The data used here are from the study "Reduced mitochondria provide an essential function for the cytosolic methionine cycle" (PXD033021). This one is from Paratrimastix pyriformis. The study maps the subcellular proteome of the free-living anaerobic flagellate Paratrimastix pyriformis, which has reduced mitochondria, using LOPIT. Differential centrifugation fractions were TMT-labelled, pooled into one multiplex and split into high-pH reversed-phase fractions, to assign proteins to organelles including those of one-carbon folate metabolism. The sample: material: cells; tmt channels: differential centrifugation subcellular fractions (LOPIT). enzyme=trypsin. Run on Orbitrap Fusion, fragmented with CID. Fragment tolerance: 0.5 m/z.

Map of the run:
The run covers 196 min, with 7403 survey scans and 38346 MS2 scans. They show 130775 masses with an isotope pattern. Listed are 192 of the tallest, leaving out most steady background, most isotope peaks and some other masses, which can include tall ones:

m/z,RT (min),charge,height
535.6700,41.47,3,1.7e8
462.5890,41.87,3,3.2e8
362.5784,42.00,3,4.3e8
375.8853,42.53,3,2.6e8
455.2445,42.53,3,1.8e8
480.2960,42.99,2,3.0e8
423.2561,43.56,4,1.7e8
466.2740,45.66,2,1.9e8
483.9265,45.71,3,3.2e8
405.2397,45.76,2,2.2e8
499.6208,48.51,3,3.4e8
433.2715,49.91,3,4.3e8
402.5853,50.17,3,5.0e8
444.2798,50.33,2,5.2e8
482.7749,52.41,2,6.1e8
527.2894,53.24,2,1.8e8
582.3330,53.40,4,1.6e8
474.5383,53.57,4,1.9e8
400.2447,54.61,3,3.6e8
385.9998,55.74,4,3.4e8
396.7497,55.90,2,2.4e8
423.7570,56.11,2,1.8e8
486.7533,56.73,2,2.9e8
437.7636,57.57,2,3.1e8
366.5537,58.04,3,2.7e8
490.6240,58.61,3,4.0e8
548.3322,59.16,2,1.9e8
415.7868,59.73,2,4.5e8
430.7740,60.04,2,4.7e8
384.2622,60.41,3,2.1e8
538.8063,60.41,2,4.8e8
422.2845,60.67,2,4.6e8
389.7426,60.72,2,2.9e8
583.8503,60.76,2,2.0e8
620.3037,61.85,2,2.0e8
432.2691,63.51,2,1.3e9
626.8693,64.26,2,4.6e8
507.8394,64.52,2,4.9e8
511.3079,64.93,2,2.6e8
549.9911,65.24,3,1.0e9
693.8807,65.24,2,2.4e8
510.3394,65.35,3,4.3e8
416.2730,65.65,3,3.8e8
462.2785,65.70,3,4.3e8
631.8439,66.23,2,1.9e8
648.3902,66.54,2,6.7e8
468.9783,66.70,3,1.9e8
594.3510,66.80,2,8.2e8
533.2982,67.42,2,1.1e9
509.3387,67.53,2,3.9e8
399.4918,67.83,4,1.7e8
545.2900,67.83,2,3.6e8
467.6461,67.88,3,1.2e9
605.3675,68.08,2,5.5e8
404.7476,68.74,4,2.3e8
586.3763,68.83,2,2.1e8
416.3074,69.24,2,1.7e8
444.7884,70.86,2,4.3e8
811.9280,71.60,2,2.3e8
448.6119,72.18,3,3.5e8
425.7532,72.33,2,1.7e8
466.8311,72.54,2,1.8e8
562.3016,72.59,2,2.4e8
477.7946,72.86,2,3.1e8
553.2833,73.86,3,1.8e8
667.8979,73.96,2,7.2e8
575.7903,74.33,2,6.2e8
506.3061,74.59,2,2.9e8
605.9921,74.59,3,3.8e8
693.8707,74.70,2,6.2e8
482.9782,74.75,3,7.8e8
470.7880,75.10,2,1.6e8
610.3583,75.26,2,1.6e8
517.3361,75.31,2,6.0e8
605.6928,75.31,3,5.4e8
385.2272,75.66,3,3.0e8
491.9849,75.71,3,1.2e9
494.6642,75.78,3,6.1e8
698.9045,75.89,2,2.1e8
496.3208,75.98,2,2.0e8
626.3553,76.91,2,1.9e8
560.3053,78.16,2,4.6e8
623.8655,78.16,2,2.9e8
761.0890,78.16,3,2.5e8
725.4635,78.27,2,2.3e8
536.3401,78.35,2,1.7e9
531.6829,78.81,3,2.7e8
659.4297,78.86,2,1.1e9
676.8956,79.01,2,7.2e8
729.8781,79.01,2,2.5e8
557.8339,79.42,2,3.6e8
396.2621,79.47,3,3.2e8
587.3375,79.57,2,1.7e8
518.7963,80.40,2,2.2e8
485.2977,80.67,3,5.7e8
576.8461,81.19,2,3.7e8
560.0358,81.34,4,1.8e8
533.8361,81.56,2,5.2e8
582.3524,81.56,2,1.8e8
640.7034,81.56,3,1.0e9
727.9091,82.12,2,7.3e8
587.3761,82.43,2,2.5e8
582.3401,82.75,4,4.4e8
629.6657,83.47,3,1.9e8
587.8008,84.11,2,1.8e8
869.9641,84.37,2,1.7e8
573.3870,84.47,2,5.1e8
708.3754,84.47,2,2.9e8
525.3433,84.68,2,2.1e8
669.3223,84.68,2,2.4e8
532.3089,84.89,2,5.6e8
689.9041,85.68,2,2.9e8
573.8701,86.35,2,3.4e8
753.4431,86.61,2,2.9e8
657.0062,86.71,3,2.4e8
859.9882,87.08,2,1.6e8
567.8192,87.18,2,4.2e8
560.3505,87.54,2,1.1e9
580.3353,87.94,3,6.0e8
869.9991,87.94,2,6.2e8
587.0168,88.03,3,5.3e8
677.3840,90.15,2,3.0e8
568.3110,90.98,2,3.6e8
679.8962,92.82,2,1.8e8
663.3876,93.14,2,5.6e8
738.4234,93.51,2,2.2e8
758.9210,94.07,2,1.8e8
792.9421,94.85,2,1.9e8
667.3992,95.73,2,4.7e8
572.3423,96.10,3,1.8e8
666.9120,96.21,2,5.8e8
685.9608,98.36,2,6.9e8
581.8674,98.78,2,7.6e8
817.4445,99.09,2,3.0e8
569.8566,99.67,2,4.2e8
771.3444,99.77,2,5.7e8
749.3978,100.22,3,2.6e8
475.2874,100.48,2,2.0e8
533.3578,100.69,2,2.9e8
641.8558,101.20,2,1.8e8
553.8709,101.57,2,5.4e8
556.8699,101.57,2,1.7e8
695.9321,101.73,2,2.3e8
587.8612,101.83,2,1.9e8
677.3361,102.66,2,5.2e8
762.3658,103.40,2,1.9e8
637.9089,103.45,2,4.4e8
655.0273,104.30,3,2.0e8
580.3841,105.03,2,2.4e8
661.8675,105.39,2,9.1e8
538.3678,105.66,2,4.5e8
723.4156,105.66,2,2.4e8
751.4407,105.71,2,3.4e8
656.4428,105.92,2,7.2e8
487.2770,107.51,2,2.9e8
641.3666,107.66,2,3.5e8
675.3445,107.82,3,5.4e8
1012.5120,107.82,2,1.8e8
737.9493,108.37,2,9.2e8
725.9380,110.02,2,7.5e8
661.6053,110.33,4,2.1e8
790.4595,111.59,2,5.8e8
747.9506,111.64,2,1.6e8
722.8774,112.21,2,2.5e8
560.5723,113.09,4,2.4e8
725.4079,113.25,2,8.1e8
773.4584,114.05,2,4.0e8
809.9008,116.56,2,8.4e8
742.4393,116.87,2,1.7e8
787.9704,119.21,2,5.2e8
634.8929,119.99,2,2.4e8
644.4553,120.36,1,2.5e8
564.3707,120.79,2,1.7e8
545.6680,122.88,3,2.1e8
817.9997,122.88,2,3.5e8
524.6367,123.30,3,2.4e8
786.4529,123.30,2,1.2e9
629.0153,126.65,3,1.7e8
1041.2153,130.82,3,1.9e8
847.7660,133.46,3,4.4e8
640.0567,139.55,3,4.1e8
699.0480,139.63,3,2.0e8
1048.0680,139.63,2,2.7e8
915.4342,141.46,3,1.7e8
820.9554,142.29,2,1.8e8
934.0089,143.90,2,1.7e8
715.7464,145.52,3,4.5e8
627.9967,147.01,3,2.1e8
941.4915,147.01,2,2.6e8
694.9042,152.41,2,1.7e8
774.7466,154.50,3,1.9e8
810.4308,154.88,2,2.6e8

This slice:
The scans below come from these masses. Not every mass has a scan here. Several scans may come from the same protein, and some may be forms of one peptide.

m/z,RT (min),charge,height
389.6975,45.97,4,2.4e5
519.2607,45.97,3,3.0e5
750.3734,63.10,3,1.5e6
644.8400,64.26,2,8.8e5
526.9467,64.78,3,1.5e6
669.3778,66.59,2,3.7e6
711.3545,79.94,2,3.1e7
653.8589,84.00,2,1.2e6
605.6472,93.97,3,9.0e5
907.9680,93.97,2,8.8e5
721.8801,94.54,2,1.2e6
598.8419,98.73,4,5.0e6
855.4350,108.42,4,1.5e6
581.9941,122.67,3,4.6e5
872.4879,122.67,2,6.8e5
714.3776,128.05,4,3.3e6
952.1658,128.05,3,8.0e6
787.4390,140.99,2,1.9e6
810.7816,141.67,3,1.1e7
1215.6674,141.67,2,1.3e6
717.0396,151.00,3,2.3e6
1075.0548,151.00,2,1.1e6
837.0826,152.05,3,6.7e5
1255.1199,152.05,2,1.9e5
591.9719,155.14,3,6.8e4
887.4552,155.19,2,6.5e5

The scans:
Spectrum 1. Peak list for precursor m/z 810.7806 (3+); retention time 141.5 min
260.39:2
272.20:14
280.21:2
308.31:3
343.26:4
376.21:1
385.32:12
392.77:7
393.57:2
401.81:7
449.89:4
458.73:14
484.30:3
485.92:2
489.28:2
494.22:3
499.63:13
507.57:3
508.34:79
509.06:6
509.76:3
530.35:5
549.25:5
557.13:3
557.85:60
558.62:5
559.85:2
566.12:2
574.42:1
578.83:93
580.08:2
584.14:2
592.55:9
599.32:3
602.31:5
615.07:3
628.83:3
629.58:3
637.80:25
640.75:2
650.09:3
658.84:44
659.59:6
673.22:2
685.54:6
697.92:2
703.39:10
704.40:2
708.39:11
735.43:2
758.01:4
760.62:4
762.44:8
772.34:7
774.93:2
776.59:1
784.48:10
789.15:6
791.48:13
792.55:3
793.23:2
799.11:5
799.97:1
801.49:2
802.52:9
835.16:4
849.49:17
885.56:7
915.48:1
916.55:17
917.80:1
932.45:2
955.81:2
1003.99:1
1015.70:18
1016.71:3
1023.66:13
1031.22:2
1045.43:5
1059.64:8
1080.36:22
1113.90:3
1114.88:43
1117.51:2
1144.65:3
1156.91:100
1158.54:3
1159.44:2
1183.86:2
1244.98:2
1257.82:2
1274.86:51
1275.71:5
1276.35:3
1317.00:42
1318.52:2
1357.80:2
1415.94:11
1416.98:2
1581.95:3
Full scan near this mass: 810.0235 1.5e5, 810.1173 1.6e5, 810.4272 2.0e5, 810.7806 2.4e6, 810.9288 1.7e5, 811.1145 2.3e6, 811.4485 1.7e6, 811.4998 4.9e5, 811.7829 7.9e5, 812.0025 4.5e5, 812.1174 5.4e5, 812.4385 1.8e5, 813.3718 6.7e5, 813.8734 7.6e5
Ranking:
1. [+229.1629]-TASLTVNVVC[+57.0215]PPISYDVLPR, 99%
Fragment assignments:
272.20  y2+
385.32  y3+
484.30  y4+
599.32  y5+
762.44  y6+
849.49  y7+
1059.64  y9+
530.35  y9++
1156.91  y10+
578.83  y10++
1317.00  y11+
658.84  y11++
1415.94  y12+
708.39  y12++
758.01  y13++
489.28  b3+
602.31  b4+
703.39  b5+
802.52  b6+
1015.70  b8+
508.34  b8++
1114.88  b9+
557.85  b9++
1274.86  b10+
637.80  b10++
1581.95  b13+
791.48  b13++
835.16  b14++
1023.66  b17++
1080.36  b18++
685.54  b5-H2O+
784.48  b6-H2O+
916.55  b7+ or b15++
704.40  b5+ isotope
1016.71  b8+ isotope
1275.71  b10+ isotope
1416.98  y12+ isotope

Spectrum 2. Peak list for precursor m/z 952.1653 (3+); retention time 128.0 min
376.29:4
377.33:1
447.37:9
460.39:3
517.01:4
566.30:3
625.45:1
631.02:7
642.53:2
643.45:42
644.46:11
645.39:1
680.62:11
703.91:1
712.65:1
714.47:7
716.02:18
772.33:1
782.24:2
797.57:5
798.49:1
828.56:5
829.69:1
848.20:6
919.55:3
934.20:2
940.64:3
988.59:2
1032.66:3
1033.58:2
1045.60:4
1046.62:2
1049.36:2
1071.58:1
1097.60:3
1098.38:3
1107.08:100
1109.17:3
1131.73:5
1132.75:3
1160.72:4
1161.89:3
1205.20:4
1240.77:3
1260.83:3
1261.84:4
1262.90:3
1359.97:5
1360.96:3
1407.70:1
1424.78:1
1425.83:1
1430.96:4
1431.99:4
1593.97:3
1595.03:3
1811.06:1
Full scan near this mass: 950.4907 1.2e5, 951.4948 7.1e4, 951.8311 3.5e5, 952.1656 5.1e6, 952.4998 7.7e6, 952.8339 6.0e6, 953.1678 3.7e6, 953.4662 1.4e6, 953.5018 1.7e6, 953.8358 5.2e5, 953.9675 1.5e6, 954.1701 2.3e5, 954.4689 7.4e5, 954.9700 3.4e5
Ranking:
1. [+229.1629]-AAQTGNFLVEVAYTDGC[+57.0215]NAPVAK[+229.1629], 99%
Fragment assignments:
376.29  y1+
447.37  y2+
643.45  y4+
714.47  y5+
828.56  y6+
988.59  y7+
1045.60  y8+
1160.72  y9+
1261.84  y10+
1424.78  y11+
919.55  b7+
1032.66  b8+
1131.73  b9+
1260.83  b10+
680.62  b11++
1430.96  b12+
716.02  b12++
1593.97  b13+
797.57  b13++
848.20  b14++
934.20  b16++
1097.60  b19-H2O++
377.33  y1+ isotope
644.46  y4+ isotope
829.69  y6+ isotope
1033.58  b8+ isotope
1046.62  y8+ isotope
1132.75  b9+ isotope
1161.89  y9+ isotope
1262.90  y10+ isotope
1425.83  y11+ isotope
1431.99  b12+ isotope
1595.03  b13+ isotope

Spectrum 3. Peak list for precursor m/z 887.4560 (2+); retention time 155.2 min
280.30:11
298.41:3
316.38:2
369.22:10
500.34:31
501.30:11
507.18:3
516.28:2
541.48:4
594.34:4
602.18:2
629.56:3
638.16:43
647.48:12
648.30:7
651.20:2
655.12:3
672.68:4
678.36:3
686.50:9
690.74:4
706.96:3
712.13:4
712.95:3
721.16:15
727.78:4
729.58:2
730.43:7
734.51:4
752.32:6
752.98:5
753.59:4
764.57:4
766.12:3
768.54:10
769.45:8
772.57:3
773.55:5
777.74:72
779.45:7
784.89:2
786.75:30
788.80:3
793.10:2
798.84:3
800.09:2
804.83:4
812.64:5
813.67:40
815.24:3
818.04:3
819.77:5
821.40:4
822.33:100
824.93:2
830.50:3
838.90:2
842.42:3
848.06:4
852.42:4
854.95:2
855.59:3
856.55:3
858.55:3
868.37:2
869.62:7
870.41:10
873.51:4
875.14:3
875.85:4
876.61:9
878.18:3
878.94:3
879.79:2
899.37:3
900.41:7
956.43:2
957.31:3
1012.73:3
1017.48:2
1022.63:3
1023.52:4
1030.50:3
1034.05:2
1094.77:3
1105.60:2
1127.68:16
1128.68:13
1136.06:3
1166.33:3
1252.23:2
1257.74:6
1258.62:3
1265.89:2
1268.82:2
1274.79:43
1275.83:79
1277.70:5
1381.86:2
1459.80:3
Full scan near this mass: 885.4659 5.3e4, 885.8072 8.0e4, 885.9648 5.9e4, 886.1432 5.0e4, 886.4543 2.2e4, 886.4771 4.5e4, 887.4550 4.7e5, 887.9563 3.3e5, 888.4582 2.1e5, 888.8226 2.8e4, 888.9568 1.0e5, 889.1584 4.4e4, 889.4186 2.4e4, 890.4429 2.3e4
Ranking:
1. [+229.1629]-YNSGTFGGNFPSLAL, 90%
Fragment assignments:
316.38  y3+
500.34  y5+
647.48  y6+
1022.63  y10+
1381.86  y14+
594.34  b3+
956.43  b7+
1127.68  b9+
1274.79  b10+
298.41  y3-H2O+
629.56  y6-H2O+
858.55  y9-NH3+
1105.60  y11-H2O+
734.51  b5-H2O+
1257.74  b10-NH3+
501.30  y5+ isotope
1128.68  b9+ isotope
1258.62  b10-NH3+ isotope

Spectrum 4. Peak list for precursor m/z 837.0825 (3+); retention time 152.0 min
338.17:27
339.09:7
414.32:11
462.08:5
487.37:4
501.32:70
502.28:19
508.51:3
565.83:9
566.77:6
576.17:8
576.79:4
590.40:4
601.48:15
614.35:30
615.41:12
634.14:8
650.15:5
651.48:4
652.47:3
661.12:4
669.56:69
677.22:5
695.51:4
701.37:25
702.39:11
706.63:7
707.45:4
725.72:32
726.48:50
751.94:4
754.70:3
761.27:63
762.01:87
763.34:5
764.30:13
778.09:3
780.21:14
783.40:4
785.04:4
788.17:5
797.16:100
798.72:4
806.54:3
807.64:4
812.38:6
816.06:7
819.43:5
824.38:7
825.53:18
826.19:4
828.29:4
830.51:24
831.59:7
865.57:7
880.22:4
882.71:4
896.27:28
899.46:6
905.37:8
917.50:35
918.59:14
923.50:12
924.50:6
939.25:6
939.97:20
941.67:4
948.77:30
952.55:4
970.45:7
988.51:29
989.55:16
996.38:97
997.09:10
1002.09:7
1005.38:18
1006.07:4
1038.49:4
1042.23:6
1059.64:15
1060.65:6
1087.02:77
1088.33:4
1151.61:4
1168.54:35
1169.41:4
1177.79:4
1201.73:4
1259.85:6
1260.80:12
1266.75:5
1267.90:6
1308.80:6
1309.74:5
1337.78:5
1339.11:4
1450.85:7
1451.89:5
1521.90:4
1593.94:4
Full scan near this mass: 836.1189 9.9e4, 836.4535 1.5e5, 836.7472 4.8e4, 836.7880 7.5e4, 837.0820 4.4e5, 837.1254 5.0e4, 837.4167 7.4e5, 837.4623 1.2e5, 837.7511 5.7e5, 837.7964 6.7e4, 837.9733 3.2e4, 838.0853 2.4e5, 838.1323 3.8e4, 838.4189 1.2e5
Ranking:
1. [+229.1629]-DGSTSFVDLDALAASESLYYR, 99%
Fragment assignments:
338.17  y2+
501.32  y3+
614.35  y4+
701.37  y5+
830.51  y6+
917.50  y7+
988.51  y8+
1059.64  y9+
590.40  b4+
824.38  b6+
923.50  b7+
1038.49  b8+
1151.61  b9+
1266.75  b10+
1337.78  b11+
669.56  b11++
1450.85  b12+
725.72  b12++
1521.90  b13+
761.27  b13++
797.16  b14++
948.77  b17++
1005.38  b18++
1087.02  b19++
1168.54  b20++
899.46  y7-H2O+
896.27  b16-H2O++
996.38  b18-H2O++
502.28  y3+ isotope
615.41  y4+ isotope
702.39  y5+ isotope
918.59  y7+ isotope
924.50  b7+ isotope
989.55  y8+ isotope
1060.65  y9+ isotope
1451.89  b12+ isotope

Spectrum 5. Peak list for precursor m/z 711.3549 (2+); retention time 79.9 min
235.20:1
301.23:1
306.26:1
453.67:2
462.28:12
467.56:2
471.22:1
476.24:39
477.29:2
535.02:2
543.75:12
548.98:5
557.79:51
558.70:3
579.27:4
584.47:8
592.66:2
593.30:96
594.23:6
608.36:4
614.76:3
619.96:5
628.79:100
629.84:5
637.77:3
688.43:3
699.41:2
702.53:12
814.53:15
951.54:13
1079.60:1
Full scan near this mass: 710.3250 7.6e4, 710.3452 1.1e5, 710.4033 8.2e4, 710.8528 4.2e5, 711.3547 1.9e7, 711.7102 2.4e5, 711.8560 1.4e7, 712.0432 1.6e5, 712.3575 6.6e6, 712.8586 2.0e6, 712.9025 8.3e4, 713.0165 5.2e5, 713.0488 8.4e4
Ranking:
1. [+229.1629]-INNQDHYAAF, 99%
Fragment assignments:
471.22  y4+
608.36  y5+
699.41  b4+
814.53  b5+
951.54  b6+
476.24  b6++
557.79  b7++
593.30  b8++
628.79  b9++
584.47  b8-H2O++
702.53  precursor-H2O++

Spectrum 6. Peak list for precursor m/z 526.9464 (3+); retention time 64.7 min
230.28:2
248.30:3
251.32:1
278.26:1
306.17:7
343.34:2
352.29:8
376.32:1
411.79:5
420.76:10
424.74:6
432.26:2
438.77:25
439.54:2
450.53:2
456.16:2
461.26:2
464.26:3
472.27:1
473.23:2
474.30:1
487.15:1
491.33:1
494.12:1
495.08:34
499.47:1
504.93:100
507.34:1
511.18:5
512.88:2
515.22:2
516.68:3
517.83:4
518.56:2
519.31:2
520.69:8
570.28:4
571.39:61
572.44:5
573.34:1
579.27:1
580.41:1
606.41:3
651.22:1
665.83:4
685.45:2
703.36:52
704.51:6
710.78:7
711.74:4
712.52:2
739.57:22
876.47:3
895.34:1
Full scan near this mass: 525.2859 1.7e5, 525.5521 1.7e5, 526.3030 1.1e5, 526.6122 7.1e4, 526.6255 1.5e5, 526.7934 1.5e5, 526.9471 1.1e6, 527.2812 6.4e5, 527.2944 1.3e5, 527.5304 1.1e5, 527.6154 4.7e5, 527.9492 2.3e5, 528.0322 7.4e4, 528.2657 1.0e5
Ranking:
1. [+229.1629]-LIDPAHPSSPC[+57.0215]R, 99%
Fragment assignments:
606.41  y5+
703.36  y6+
352.29  y6++
420.76  y7++
504.93  y9++
571.39  b3+
739.57  b5+
876.47  b6+
438.77  b6++
411.79  y7-H2O++
572.44  b3+ isotope
704.51  y6+ isotope

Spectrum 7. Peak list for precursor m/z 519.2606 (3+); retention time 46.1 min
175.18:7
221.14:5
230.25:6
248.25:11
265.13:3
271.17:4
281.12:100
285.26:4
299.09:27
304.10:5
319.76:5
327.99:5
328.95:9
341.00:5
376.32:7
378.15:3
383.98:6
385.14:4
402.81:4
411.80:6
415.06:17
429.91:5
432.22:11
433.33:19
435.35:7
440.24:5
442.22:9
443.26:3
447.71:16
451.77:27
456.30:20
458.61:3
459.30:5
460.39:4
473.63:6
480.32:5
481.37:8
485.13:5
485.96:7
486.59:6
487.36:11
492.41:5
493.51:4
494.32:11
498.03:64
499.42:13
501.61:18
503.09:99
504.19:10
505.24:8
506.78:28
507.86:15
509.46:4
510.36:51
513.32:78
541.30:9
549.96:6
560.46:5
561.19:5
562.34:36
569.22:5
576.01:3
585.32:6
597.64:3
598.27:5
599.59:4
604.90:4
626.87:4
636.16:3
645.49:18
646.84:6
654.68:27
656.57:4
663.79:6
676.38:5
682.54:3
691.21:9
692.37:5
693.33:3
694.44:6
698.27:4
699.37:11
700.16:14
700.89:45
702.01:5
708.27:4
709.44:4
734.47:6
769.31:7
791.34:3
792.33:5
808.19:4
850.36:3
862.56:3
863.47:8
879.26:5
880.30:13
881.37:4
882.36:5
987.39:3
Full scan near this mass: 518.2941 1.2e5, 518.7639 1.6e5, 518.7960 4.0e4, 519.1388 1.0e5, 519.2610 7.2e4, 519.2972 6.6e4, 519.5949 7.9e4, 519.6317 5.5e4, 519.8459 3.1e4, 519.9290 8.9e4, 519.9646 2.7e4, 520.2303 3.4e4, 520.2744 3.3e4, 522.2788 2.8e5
Ranking:
1. [+229.1629]-MAHSMDLTQHR, 99%
Fragment assignments:
175.18  y1+
440.24  y3+
541.30  y4+
987.39  y8+
494.32  y8++
432.22  b2+
569.22  b3+
328.95  b4++
451.77  b6++
691.21  b10++
499.42  b7-H2O++
513.32  precursor-H2O+++

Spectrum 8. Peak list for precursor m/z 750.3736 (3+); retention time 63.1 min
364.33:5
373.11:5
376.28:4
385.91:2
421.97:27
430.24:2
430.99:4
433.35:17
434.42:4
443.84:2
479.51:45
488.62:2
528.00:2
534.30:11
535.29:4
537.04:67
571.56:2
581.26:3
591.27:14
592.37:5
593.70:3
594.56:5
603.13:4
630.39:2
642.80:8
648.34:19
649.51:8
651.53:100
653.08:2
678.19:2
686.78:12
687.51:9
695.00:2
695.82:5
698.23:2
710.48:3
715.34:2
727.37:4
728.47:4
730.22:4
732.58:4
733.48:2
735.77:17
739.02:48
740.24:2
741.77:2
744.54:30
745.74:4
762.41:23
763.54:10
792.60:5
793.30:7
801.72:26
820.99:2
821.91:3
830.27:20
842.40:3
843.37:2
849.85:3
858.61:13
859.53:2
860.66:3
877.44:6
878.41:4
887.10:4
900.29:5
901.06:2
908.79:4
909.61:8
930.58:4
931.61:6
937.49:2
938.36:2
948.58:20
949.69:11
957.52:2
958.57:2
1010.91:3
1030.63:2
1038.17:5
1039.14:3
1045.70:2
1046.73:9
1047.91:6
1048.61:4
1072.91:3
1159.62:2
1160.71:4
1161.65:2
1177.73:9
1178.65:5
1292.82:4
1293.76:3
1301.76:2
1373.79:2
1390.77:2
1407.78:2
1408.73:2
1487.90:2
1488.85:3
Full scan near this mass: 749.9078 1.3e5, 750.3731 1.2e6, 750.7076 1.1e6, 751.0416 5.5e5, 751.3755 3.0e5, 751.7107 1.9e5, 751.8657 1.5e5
Ranking:
1. [+229.1629]-LRVEDDDNDADNGGTGK[+229.1629], 99%
Fragment assignments:
376.28  y1+
433.35  y2+
534.30  y3+
591.27  y4+
648.34  y5+
762.41  y6+
877.44  y7+
948.58  y8+
1177.73  y10+
727.37  b4+
842.40  b5+
421.97  b5++
479.51  b6++
537.04  b7++
651.53  b9++
686.78  b10++
801.72  b12++
830.27  b13++
858.61  b14++
710.48  b4-NH3+
735.77  b11-NH3++ or b11-H2O++
434.42  y2+ isotope
535.29  y3+ isotope
592.37  y4+ isotope
649.51  y5+ isotope
763.54  y6+ isotope
949.69  y8+ isotope
1178.65  y10+ isotope

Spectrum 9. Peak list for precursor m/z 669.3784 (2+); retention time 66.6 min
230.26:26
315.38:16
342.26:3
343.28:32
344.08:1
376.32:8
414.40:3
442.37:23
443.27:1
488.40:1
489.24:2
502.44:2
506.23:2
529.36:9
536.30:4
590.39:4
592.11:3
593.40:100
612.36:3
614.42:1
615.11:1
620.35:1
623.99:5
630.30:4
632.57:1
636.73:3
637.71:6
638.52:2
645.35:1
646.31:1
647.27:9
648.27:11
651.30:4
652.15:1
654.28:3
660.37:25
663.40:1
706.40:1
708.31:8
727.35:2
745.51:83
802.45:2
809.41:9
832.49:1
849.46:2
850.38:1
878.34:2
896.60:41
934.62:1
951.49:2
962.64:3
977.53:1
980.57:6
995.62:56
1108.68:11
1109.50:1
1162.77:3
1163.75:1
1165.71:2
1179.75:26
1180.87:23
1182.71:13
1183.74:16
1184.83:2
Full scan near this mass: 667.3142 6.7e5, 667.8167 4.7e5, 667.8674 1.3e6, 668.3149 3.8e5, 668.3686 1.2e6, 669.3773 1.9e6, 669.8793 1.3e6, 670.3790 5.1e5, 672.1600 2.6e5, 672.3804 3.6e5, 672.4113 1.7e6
Ranking:
1. [+229.1629]-IVSTDGC[+57.0215]K[+229.1629], 99%
Fragment assignments:
376.32  y1+
536.30  y2+
593.40  y3+
708.31  y4+
809.41  y5+
896.60  y6+
995.62  y7+
343.28  b1+
442.37  b2+
529.36  b3+
630.30  b4+
745.51  b5+
802.45  b6+
962.64  b7+
612.36  b4-H2O+
315.38  a1+
414.40  a2+
660.37  precursor-H2O++
443.27  b2+ isotope

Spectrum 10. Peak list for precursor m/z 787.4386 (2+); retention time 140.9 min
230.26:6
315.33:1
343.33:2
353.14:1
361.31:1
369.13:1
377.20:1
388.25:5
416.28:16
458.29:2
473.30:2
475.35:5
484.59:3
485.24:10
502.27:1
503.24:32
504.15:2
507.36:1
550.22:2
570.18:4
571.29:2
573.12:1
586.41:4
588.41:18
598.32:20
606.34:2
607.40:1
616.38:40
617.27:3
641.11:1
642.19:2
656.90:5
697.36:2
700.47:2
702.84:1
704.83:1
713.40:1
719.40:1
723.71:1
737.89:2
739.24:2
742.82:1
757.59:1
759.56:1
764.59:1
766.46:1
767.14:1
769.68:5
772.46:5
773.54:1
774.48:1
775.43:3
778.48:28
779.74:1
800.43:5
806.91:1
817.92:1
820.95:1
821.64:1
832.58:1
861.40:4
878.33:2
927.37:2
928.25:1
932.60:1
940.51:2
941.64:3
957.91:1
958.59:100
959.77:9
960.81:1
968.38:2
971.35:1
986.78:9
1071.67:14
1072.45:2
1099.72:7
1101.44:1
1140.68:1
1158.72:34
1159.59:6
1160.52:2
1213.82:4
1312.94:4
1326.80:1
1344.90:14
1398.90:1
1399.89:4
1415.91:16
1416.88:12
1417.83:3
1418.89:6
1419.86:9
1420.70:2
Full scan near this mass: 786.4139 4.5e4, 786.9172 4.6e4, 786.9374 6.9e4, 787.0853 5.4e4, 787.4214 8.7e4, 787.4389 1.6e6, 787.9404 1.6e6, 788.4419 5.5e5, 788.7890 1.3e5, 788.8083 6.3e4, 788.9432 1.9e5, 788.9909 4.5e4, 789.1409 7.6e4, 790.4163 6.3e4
Ranking:
1. [+229.1629]-WSIPSWLNVSR, 99%
Fragment assignments:
861.40  y7+
958.59  y8+
1071.67  y9+
1158.72  y10+
416.28  b1+
503.24  b2+
616.38  b3+
800.43  b5+
986.78  b6+
1099.72  b7+
1213.82  b8+
1312.94  b9+
1399.89  b10+
343.33  y3-H2O+
458.29  y4-NH3+
940.51  y8-H2O+
941.64  y8-NH3+
485.24  b2-H2O+
598.32  b3-H2O+
772.46  a5+
588.41  y5+ or a3+
778.48  precursor-H2O++
504.15  b2+ isotope
617.27  b3+ isotope
959.77  y8+ isotope
1159.59  y10+ isotope

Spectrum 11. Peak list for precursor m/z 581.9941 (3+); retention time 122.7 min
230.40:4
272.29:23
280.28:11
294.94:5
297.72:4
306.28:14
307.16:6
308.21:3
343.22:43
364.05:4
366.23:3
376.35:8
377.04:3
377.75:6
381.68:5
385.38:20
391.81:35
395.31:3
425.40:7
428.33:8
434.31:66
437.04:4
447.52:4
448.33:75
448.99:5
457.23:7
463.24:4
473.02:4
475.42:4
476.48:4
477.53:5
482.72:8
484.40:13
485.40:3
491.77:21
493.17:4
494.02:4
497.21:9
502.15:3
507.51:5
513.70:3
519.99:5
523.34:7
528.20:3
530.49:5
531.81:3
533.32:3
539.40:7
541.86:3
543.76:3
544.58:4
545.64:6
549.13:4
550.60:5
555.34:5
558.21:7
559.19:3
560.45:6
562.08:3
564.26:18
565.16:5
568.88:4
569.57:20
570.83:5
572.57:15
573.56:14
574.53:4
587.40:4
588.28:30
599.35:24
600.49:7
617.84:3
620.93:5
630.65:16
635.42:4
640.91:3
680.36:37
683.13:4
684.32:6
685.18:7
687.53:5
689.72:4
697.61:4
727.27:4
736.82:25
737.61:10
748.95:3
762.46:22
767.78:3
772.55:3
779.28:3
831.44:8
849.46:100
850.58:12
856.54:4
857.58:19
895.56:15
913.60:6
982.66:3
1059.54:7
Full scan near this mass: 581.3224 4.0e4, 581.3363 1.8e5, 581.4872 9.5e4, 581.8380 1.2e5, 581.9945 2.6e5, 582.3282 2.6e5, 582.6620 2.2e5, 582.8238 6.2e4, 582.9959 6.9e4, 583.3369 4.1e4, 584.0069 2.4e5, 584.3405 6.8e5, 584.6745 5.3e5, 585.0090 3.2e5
Compared with scan 1, the neutral mass is about 686.36 Da lighter. The peaks in common include that scan's y2+, y3+, y4+, y5+, y6+, y7+ and y9+. Shifted by that mass, divided by the ion's charge: that scan's b9+ to 428.33 (b2+ here), b10+ to 588.28 (b3+ here), b13+ to 895.56 (b6+ here), b13++ to 448.33 (b6++ here), b14++ to 491.77 (b7++ here).
Ranking:
1. [+229.1629]-VVC[+57.0215]PPISYDVLPR, 99%
Fragment assignments:
272.29  y2+
385.38  y3+
484.40  y4+
599.35  y5+
762.46  y6+
849.46  y7+
1059.54  y9+
428.33  b2+
588.28  b3+
343.22  b4++
391.81  b5++
895.56  b6+
448.33  b6++
982.66  b7+
491.77  b7++
680.36  b10++
736.82  b11++
564.26  b8-H2O++
485.40  y4+ isotope
600.49  y5+ isotope
850.58  y7+ isotope

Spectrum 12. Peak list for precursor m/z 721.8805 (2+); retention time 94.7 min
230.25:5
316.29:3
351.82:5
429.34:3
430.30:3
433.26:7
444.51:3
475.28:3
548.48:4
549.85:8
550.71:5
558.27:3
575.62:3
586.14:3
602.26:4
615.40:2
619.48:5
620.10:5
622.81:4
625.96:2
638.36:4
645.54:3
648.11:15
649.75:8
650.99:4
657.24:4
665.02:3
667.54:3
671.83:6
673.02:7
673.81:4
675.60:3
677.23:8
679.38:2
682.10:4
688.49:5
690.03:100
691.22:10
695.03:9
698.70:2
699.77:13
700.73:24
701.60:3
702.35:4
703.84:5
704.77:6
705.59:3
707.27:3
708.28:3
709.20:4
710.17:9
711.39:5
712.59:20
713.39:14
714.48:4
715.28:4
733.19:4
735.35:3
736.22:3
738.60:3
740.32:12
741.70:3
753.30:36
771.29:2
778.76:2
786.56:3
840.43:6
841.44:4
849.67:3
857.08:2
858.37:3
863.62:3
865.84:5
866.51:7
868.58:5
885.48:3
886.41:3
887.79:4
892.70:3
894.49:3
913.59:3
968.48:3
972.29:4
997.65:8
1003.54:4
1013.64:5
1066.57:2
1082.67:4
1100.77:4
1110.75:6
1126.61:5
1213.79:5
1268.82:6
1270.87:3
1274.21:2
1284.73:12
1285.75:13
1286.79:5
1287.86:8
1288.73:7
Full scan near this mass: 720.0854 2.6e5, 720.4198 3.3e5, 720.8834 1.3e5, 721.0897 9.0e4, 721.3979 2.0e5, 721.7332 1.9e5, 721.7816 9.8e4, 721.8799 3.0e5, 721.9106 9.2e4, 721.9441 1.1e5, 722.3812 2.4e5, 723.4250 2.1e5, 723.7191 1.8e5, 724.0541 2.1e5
Ranking:
1. [+229.1629]-SGTYDLMLGTR, 99%
Fragment assignments:
690.03  y6+
968.48  y8+
1126.61  y10+
475.28  b3+
638.36  b4+
753.30  b5+
866.51  b6+
997.65  b7+
1110.75  b8+
1268.82  b10+
429.34  y4-NH3+
735.35  b5-H2O+
712.59  precursor-H2O++
691.22  y6+ isotope

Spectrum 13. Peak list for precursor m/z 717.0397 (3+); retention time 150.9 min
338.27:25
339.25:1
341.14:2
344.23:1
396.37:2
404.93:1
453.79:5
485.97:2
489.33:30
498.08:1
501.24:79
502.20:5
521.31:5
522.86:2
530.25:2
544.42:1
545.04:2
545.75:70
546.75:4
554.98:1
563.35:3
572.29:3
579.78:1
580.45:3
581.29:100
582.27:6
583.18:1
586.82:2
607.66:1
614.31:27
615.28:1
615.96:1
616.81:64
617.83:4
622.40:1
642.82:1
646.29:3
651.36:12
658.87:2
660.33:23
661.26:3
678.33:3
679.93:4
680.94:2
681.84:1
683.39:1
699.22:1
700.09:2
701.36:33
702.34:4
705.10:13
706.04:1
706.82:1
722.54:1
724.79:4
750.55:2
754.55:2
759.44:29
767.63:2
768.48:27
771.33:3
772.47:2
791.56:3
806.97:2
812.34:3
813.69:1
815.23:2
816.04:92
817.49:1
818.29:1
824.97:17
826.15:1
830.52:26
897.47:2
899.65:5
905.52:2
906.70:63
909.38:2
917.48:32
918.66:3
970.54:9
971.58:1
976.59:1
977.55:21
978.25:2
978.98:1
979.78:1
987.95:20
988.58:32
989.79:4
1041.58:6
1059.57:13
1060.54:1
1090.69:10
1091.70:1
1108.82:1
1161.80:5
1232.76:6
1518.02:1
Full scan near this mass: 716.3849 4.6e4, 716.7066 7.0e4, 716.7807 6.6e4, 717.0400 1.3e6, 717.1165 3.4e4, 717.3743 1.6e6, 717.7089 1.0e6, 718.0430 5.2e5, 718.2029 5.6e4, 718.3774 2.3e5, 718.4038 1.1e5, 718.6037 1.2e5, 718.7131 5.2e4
Compared with scan 4, this peptide measures about 360.13 Da lighter. Recurring here: scan 4's y2+, y3+, y4+, y5+, y6+, y7+, y8+ and y9+. Moved by the same mass, divided by the ion's charge: scan 4's b7+ to 563.35 (b3+ here), b8+ to 678.33 (b4+ here), b9+ to 791.56 (b5+ here), b11+ to 977.55 (b7+ here), b11++ to 489.33 (b7++ here).
Ranking:
1. [+229.1629]-SFVDLDALAASESLYYR, 99%
Fragment assignments:
338.27  y2+
501.24  y3+
614.31  y4+
701.36  y5+
830.52  y6+
917.48  y7+
988.58  y8+
1059.57  y9+
530.25  y9++
586.82  y10++
679.93  y12++
563.35  b3+
678.33  b4+
791.56  b5+
977.55  b7+
489.33  b7++
1090.69  b8+
545.75  b8++
1161.80  b9+
581.29  b9++
1232.76  b10+
616.81  b10++
768.48  b13++
824.97  b14++
987.95  b16++
970.54  y8-H2O+
1041.58  y9-H2O+
521.31  y9-H2O++
651.36  b11-H2O++
759.44  b13-H2O++
816.04  b14-H2O++
660.33  b11++ or b4-H2O+
906.70  b15++ or b6+
502.20  y3+ isotope
615.28  y4+ isotope
702.34  y5+ isotope
918.66  y7+ isotope
971.58  y8-H2O+ isotope
1060.54  y9+ isotope
1091.70  b8+ isotope

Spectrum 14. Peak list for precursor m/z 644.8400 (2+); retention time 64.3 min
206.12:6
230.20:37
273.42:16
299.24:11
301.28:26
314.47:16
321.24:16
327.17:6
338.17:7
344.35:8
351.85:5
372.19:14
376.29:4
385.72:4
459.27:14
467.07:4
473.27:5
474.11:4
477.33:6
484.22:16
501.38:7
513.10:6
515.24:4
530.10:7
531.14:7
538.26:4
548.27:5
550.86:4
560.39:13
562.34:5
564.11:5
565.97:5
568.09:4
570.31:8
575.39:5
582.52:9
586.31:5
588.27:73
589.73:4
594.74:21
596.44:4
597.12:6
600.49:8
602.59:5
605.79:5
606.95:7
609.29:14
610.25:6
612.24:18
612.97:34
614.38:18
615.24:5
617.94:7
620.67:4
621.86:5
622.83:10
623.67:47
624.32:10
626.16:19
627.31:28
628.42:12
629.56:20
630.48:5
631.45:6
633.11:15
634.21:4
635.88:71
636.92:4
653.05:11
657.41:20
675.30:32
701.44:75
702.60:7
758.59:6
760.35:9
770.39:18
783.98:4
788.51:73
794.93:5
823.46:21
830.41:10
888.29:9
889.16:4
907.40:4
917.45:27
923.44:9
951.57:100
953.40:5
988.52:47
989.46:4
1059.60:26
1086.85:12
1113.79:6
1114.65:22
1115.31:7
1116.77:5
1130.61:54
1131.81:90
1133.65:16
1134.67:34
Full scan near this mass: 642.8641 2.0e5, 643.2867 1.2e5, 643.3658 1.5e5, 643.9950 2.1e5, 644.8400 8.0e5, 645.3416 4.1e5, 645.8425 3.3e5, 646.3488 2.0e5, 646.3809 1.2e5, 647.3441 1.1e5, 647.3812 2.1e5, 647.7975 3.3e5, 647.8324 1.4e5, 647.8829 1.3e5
Against scan 13, this peptide measures about 860.43 Da lighter. Recurring here: that scan's y2+, y3+, y4+, y5+, y6+, y7+ and y8+. Moved by the same mass: that scan's b9+ to 301.28 (b1+ here), b10+ to 372.19 (b2+ here).
Ranking:
1. [+229.1629]-AASESLYYR, 99%
Fragment assignments:
338.17  y2+
501.38  y3+
614.38  y4+
701.44  y5+
830.41  y6+
917.45  y7+
988.52  y8+
301.28  b1+
372.19  b2+
588.27  b4+
675.30  b5+
788.51  b6+
951.57  b7+
1114.65  b8+
321.24  y2-NH3+
484.22  y3-NH3+
570.31  b4-H2O+
657.41  b5-H2O+
770.39  b6-H2O+
344.35  a2+
560.39  a4+
459.27  b3+ or y7++
635.88  precursor-H2O++
615.24  y4+ isotope
702.60  y5+ isotope
989.46  y8+ isotope

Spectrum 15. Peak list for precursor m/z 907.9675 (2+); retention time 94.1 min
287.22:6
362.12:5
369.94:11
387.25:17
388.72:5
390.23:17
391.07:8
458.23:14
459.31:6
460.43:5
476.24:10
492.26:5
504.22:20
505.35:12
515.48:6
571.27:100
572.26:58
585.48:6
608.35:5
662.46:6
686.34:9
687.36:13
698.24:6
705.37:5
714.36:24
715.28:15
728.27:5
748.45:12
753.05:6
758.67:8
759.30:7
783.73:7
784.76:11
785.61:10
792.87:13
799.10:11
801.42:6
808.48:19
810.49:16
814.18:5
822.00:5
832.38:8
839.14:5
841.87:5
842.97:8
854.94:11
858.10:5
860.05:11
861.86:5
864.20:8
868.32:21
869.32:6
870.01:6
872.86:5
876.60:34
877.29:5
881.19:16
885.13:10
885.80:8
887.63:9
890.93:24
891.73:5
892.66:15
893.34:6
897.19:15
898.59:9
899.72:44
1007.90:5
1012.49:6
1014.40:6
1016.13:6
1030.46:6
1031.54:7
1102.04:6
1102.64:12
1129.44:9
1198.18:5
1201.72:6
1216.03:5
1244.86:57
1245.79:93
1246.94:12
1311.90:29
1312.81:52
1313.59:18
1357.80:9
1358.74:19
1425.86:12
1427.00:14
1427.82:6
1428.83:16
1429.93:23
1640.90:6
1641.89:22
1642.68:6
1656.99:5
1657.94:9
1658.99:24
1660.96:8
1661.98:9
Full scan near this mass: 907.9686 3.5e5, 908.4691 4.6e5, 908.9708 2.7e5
Ranking:
1. [+229.1629]-C[+57.0215]NPLSTQVDIAPDR, 99%
Fragment assignments:
387.25  y3+
458.23  y4+
571.27  y5+
686.34  y6+
1311.90  y12+
1425.86  y13+
390.23  b1+
504.22  b2+
714.36  b4+
801.42  b5+
1030.46  b7+
1129.44  b8+
1244.86  b9+
1357.80  b10+
1428.83  b11+
1640.90  b13+
1012.49  b7-H2O+
362.12  a1+
476.24  a2+
459.31  y4+ isotope

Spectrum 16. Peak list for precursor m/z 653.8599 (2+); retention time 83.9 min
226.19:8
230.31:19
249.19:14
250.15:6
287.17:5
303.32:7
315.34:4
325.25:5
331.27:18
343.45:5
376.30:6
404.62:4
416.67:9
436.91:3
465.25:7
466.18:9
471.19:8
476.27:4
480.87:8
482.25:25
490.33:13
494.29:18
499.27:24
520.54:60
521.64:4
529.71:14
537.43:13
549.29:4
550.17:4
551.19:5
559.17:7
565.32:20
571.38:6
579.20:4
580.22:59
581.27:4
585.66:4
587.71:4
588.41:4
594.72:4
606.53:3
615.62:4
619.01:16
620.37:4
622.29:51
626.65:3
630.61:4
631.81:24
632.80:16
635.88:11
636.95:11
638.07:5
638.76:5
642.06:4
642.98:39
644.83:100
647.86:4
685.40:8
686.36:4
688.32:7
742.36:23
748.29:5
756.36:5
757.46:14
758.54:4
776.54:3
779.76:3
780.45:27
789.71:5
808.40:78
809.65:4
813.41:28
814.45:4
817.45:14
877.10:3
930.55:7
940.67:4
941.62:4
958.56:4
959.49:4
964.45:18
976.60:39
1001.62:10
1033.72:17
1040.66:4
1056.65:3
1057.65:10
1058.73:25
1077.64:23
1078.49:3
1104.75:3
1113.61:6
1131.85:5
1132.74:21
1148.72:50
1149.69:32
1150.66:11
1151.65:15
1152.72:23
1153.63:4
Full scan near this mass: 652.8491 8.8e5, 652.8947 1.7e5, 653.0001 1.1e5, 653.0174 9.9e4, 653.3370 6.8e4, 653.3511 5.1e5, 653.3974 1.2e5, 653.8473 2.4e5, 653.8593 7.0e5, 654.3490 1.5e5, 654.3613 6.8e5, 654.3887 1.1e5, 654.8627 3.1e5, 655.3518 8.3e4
Ranking:
1. [+229.1629]-TYAGWPQVR, 99%
Fragment assignments:
499.27  y4+
685.40  y5+
742.36  y6+
813.41  y7+
976.60  y8+
331.27  b1+
494.29  b2+
565.32  b3+
622.29  b4+
808.40  b5+
1132.74  b8+
482.25  y4-NH3+
959.49  y8-NH3+
476.27  b2-H2O+
303.32  a1+
466.18  a2+
537.43  a3+
780.45  a5+
644.83  precursor-H2O++
686.36  y5+ isotope
814.45  y7+ isotope

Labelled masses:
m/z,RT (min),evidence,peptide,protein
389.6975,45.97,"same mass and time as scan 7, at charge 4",[+229.1629]-MAHSMDLTQHR,Membrane-associated protein (A0ABQ8UVC9)
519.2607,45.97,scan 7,[+229.1629]-MAHSMDLTQHR,Membrane-associated protein (A0ABQ8UVC9)
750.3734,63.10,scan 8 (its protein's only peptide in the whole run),[+229.1629]-LRVEDDDNDADNGGTGK[+229.1629],Bromodomain and PHD finger-containing protein 1 (A0ABQ8UI98) (rests on one peptide)
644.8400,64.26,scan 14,[+229.1629]-AASESLYYR,Membrane-associated protein (A0ABQ8UVC9)
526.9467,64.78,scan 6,[+229.1629]-LIDPAHPSSPC[+57.0215]R,Membrane-associated protein (A0ABQ8UVC9)
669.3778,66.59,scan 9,[+229.1629]-IVSTDGC[+57.0215]K[+229.1629],Membrane-associated protein (A0ABQ8UVC9)
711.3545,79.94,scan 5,[+229.1629]-INNQDHYAAF,Membrane-associated protein (A0ABQ8UVC9)
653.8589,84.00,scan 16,[+229.1629]-TYAGWPQVR,Membrane-associated protein (A0ABQ8UVC9)
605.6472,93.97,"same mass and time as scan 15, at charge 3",[+229.1629]-C[+57.0215]NPLSTQVDIAPDR,Membrane-associated protein (A0ABQ8UVC9)
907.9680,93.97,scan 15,[+229.1629]-C[+57.0215]NPLSTQVDIAPDR,Membrane-associated protein (A0ABQ8UVC9)
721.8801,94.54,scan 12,[+229.1629]-SGTYDLMLGTR,Membrane-associated protein (A0ABQ8UVC9)
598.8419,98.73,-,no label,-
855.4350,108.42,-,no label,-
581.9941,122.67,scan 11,[+229.1629]-VVC[+57.0215]PPISYDVLPR,Membrane-associated protein (A0ABQ8UVC9)
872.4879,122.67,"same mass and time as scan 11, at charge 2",[+229.1629]-VVC[+57.0215]PPISYDVLPR,Membrane-associated protein (A0ABQ8UVC9)
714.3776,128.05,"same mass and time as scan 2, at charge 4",[+229.1629]-AAQTGNFLVEVAYTDGC[+57.0215]NAPVAK[+229.1629],Membrane-associated protein (A0ABQ8UVC9)
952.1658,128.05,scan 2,[+229.1629]-AAQTGNFLVEVAYTDGC[+57.0215]NAPVAK[+229.1629],Membrane-associated protein (A0ABQ8UVC9)
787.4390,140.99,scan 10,[+229.1629]-WSIPSWLNVSR,Membrane-associated protein (A0ABQ8UVC9)
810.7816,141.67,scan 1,[+229.1629]-TASLTVNVVC[+57.0215]PPISYDVLPR,Membrane-associated protein (A0ABQ8UVC9)
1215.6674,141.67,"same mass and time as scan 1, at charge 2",[+229.1629]-TASLTVNVVC[+57.0215]PPISYDVLPR,Membrane-associated protein (A0ABQ8UVC9)
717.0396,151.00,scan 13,[+229.1629]-SFVDLDALAASESLYYR,Membrane-associated protein (A0ABQ8UVC9)
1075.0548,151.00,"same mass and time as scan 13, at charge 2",[+229.1629]-SFVDLDALAASESLYYR,Membrane-associated protein (A0ABQ8UVC9)
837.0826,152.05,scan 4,[+229.1629]-DGSTSFVDLDALAASESLYYR,Membrane-associated protein (A0ABQ8UVC9)
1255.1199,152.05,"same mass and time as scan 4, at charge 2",[+229.1629]-DGSTSFVDLDALAASESLYYR,Membrane-associated protein (A0ABQ8UVC9)
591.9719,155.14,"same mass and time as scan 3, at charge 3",[+229.1629]-YNSGTFGGNFPSLAL,Membrane-associated protein (A0ABQ8UVC9)
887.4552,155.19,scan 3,[+229.1629]-YNSGTFGGNFPSLAL,Membrane-associated protein (A0ABQ8UVC9)

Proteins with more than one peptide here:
- Scans 1, 2, 3, 4, 5, 6, 7, 9, 10, 11, 12, 13, 14, 15 and 16: 15 peptides of Membrane-associated protein (PAPYR_1043, A0ABQ8UVC9). These scans cover residues 287-297, 345-353, 358-368, 436-449, 455-464, 468-478, 690-704, 973-980, 1055-1077, 1174-1205 and 1367-1387 of its 1609 residues.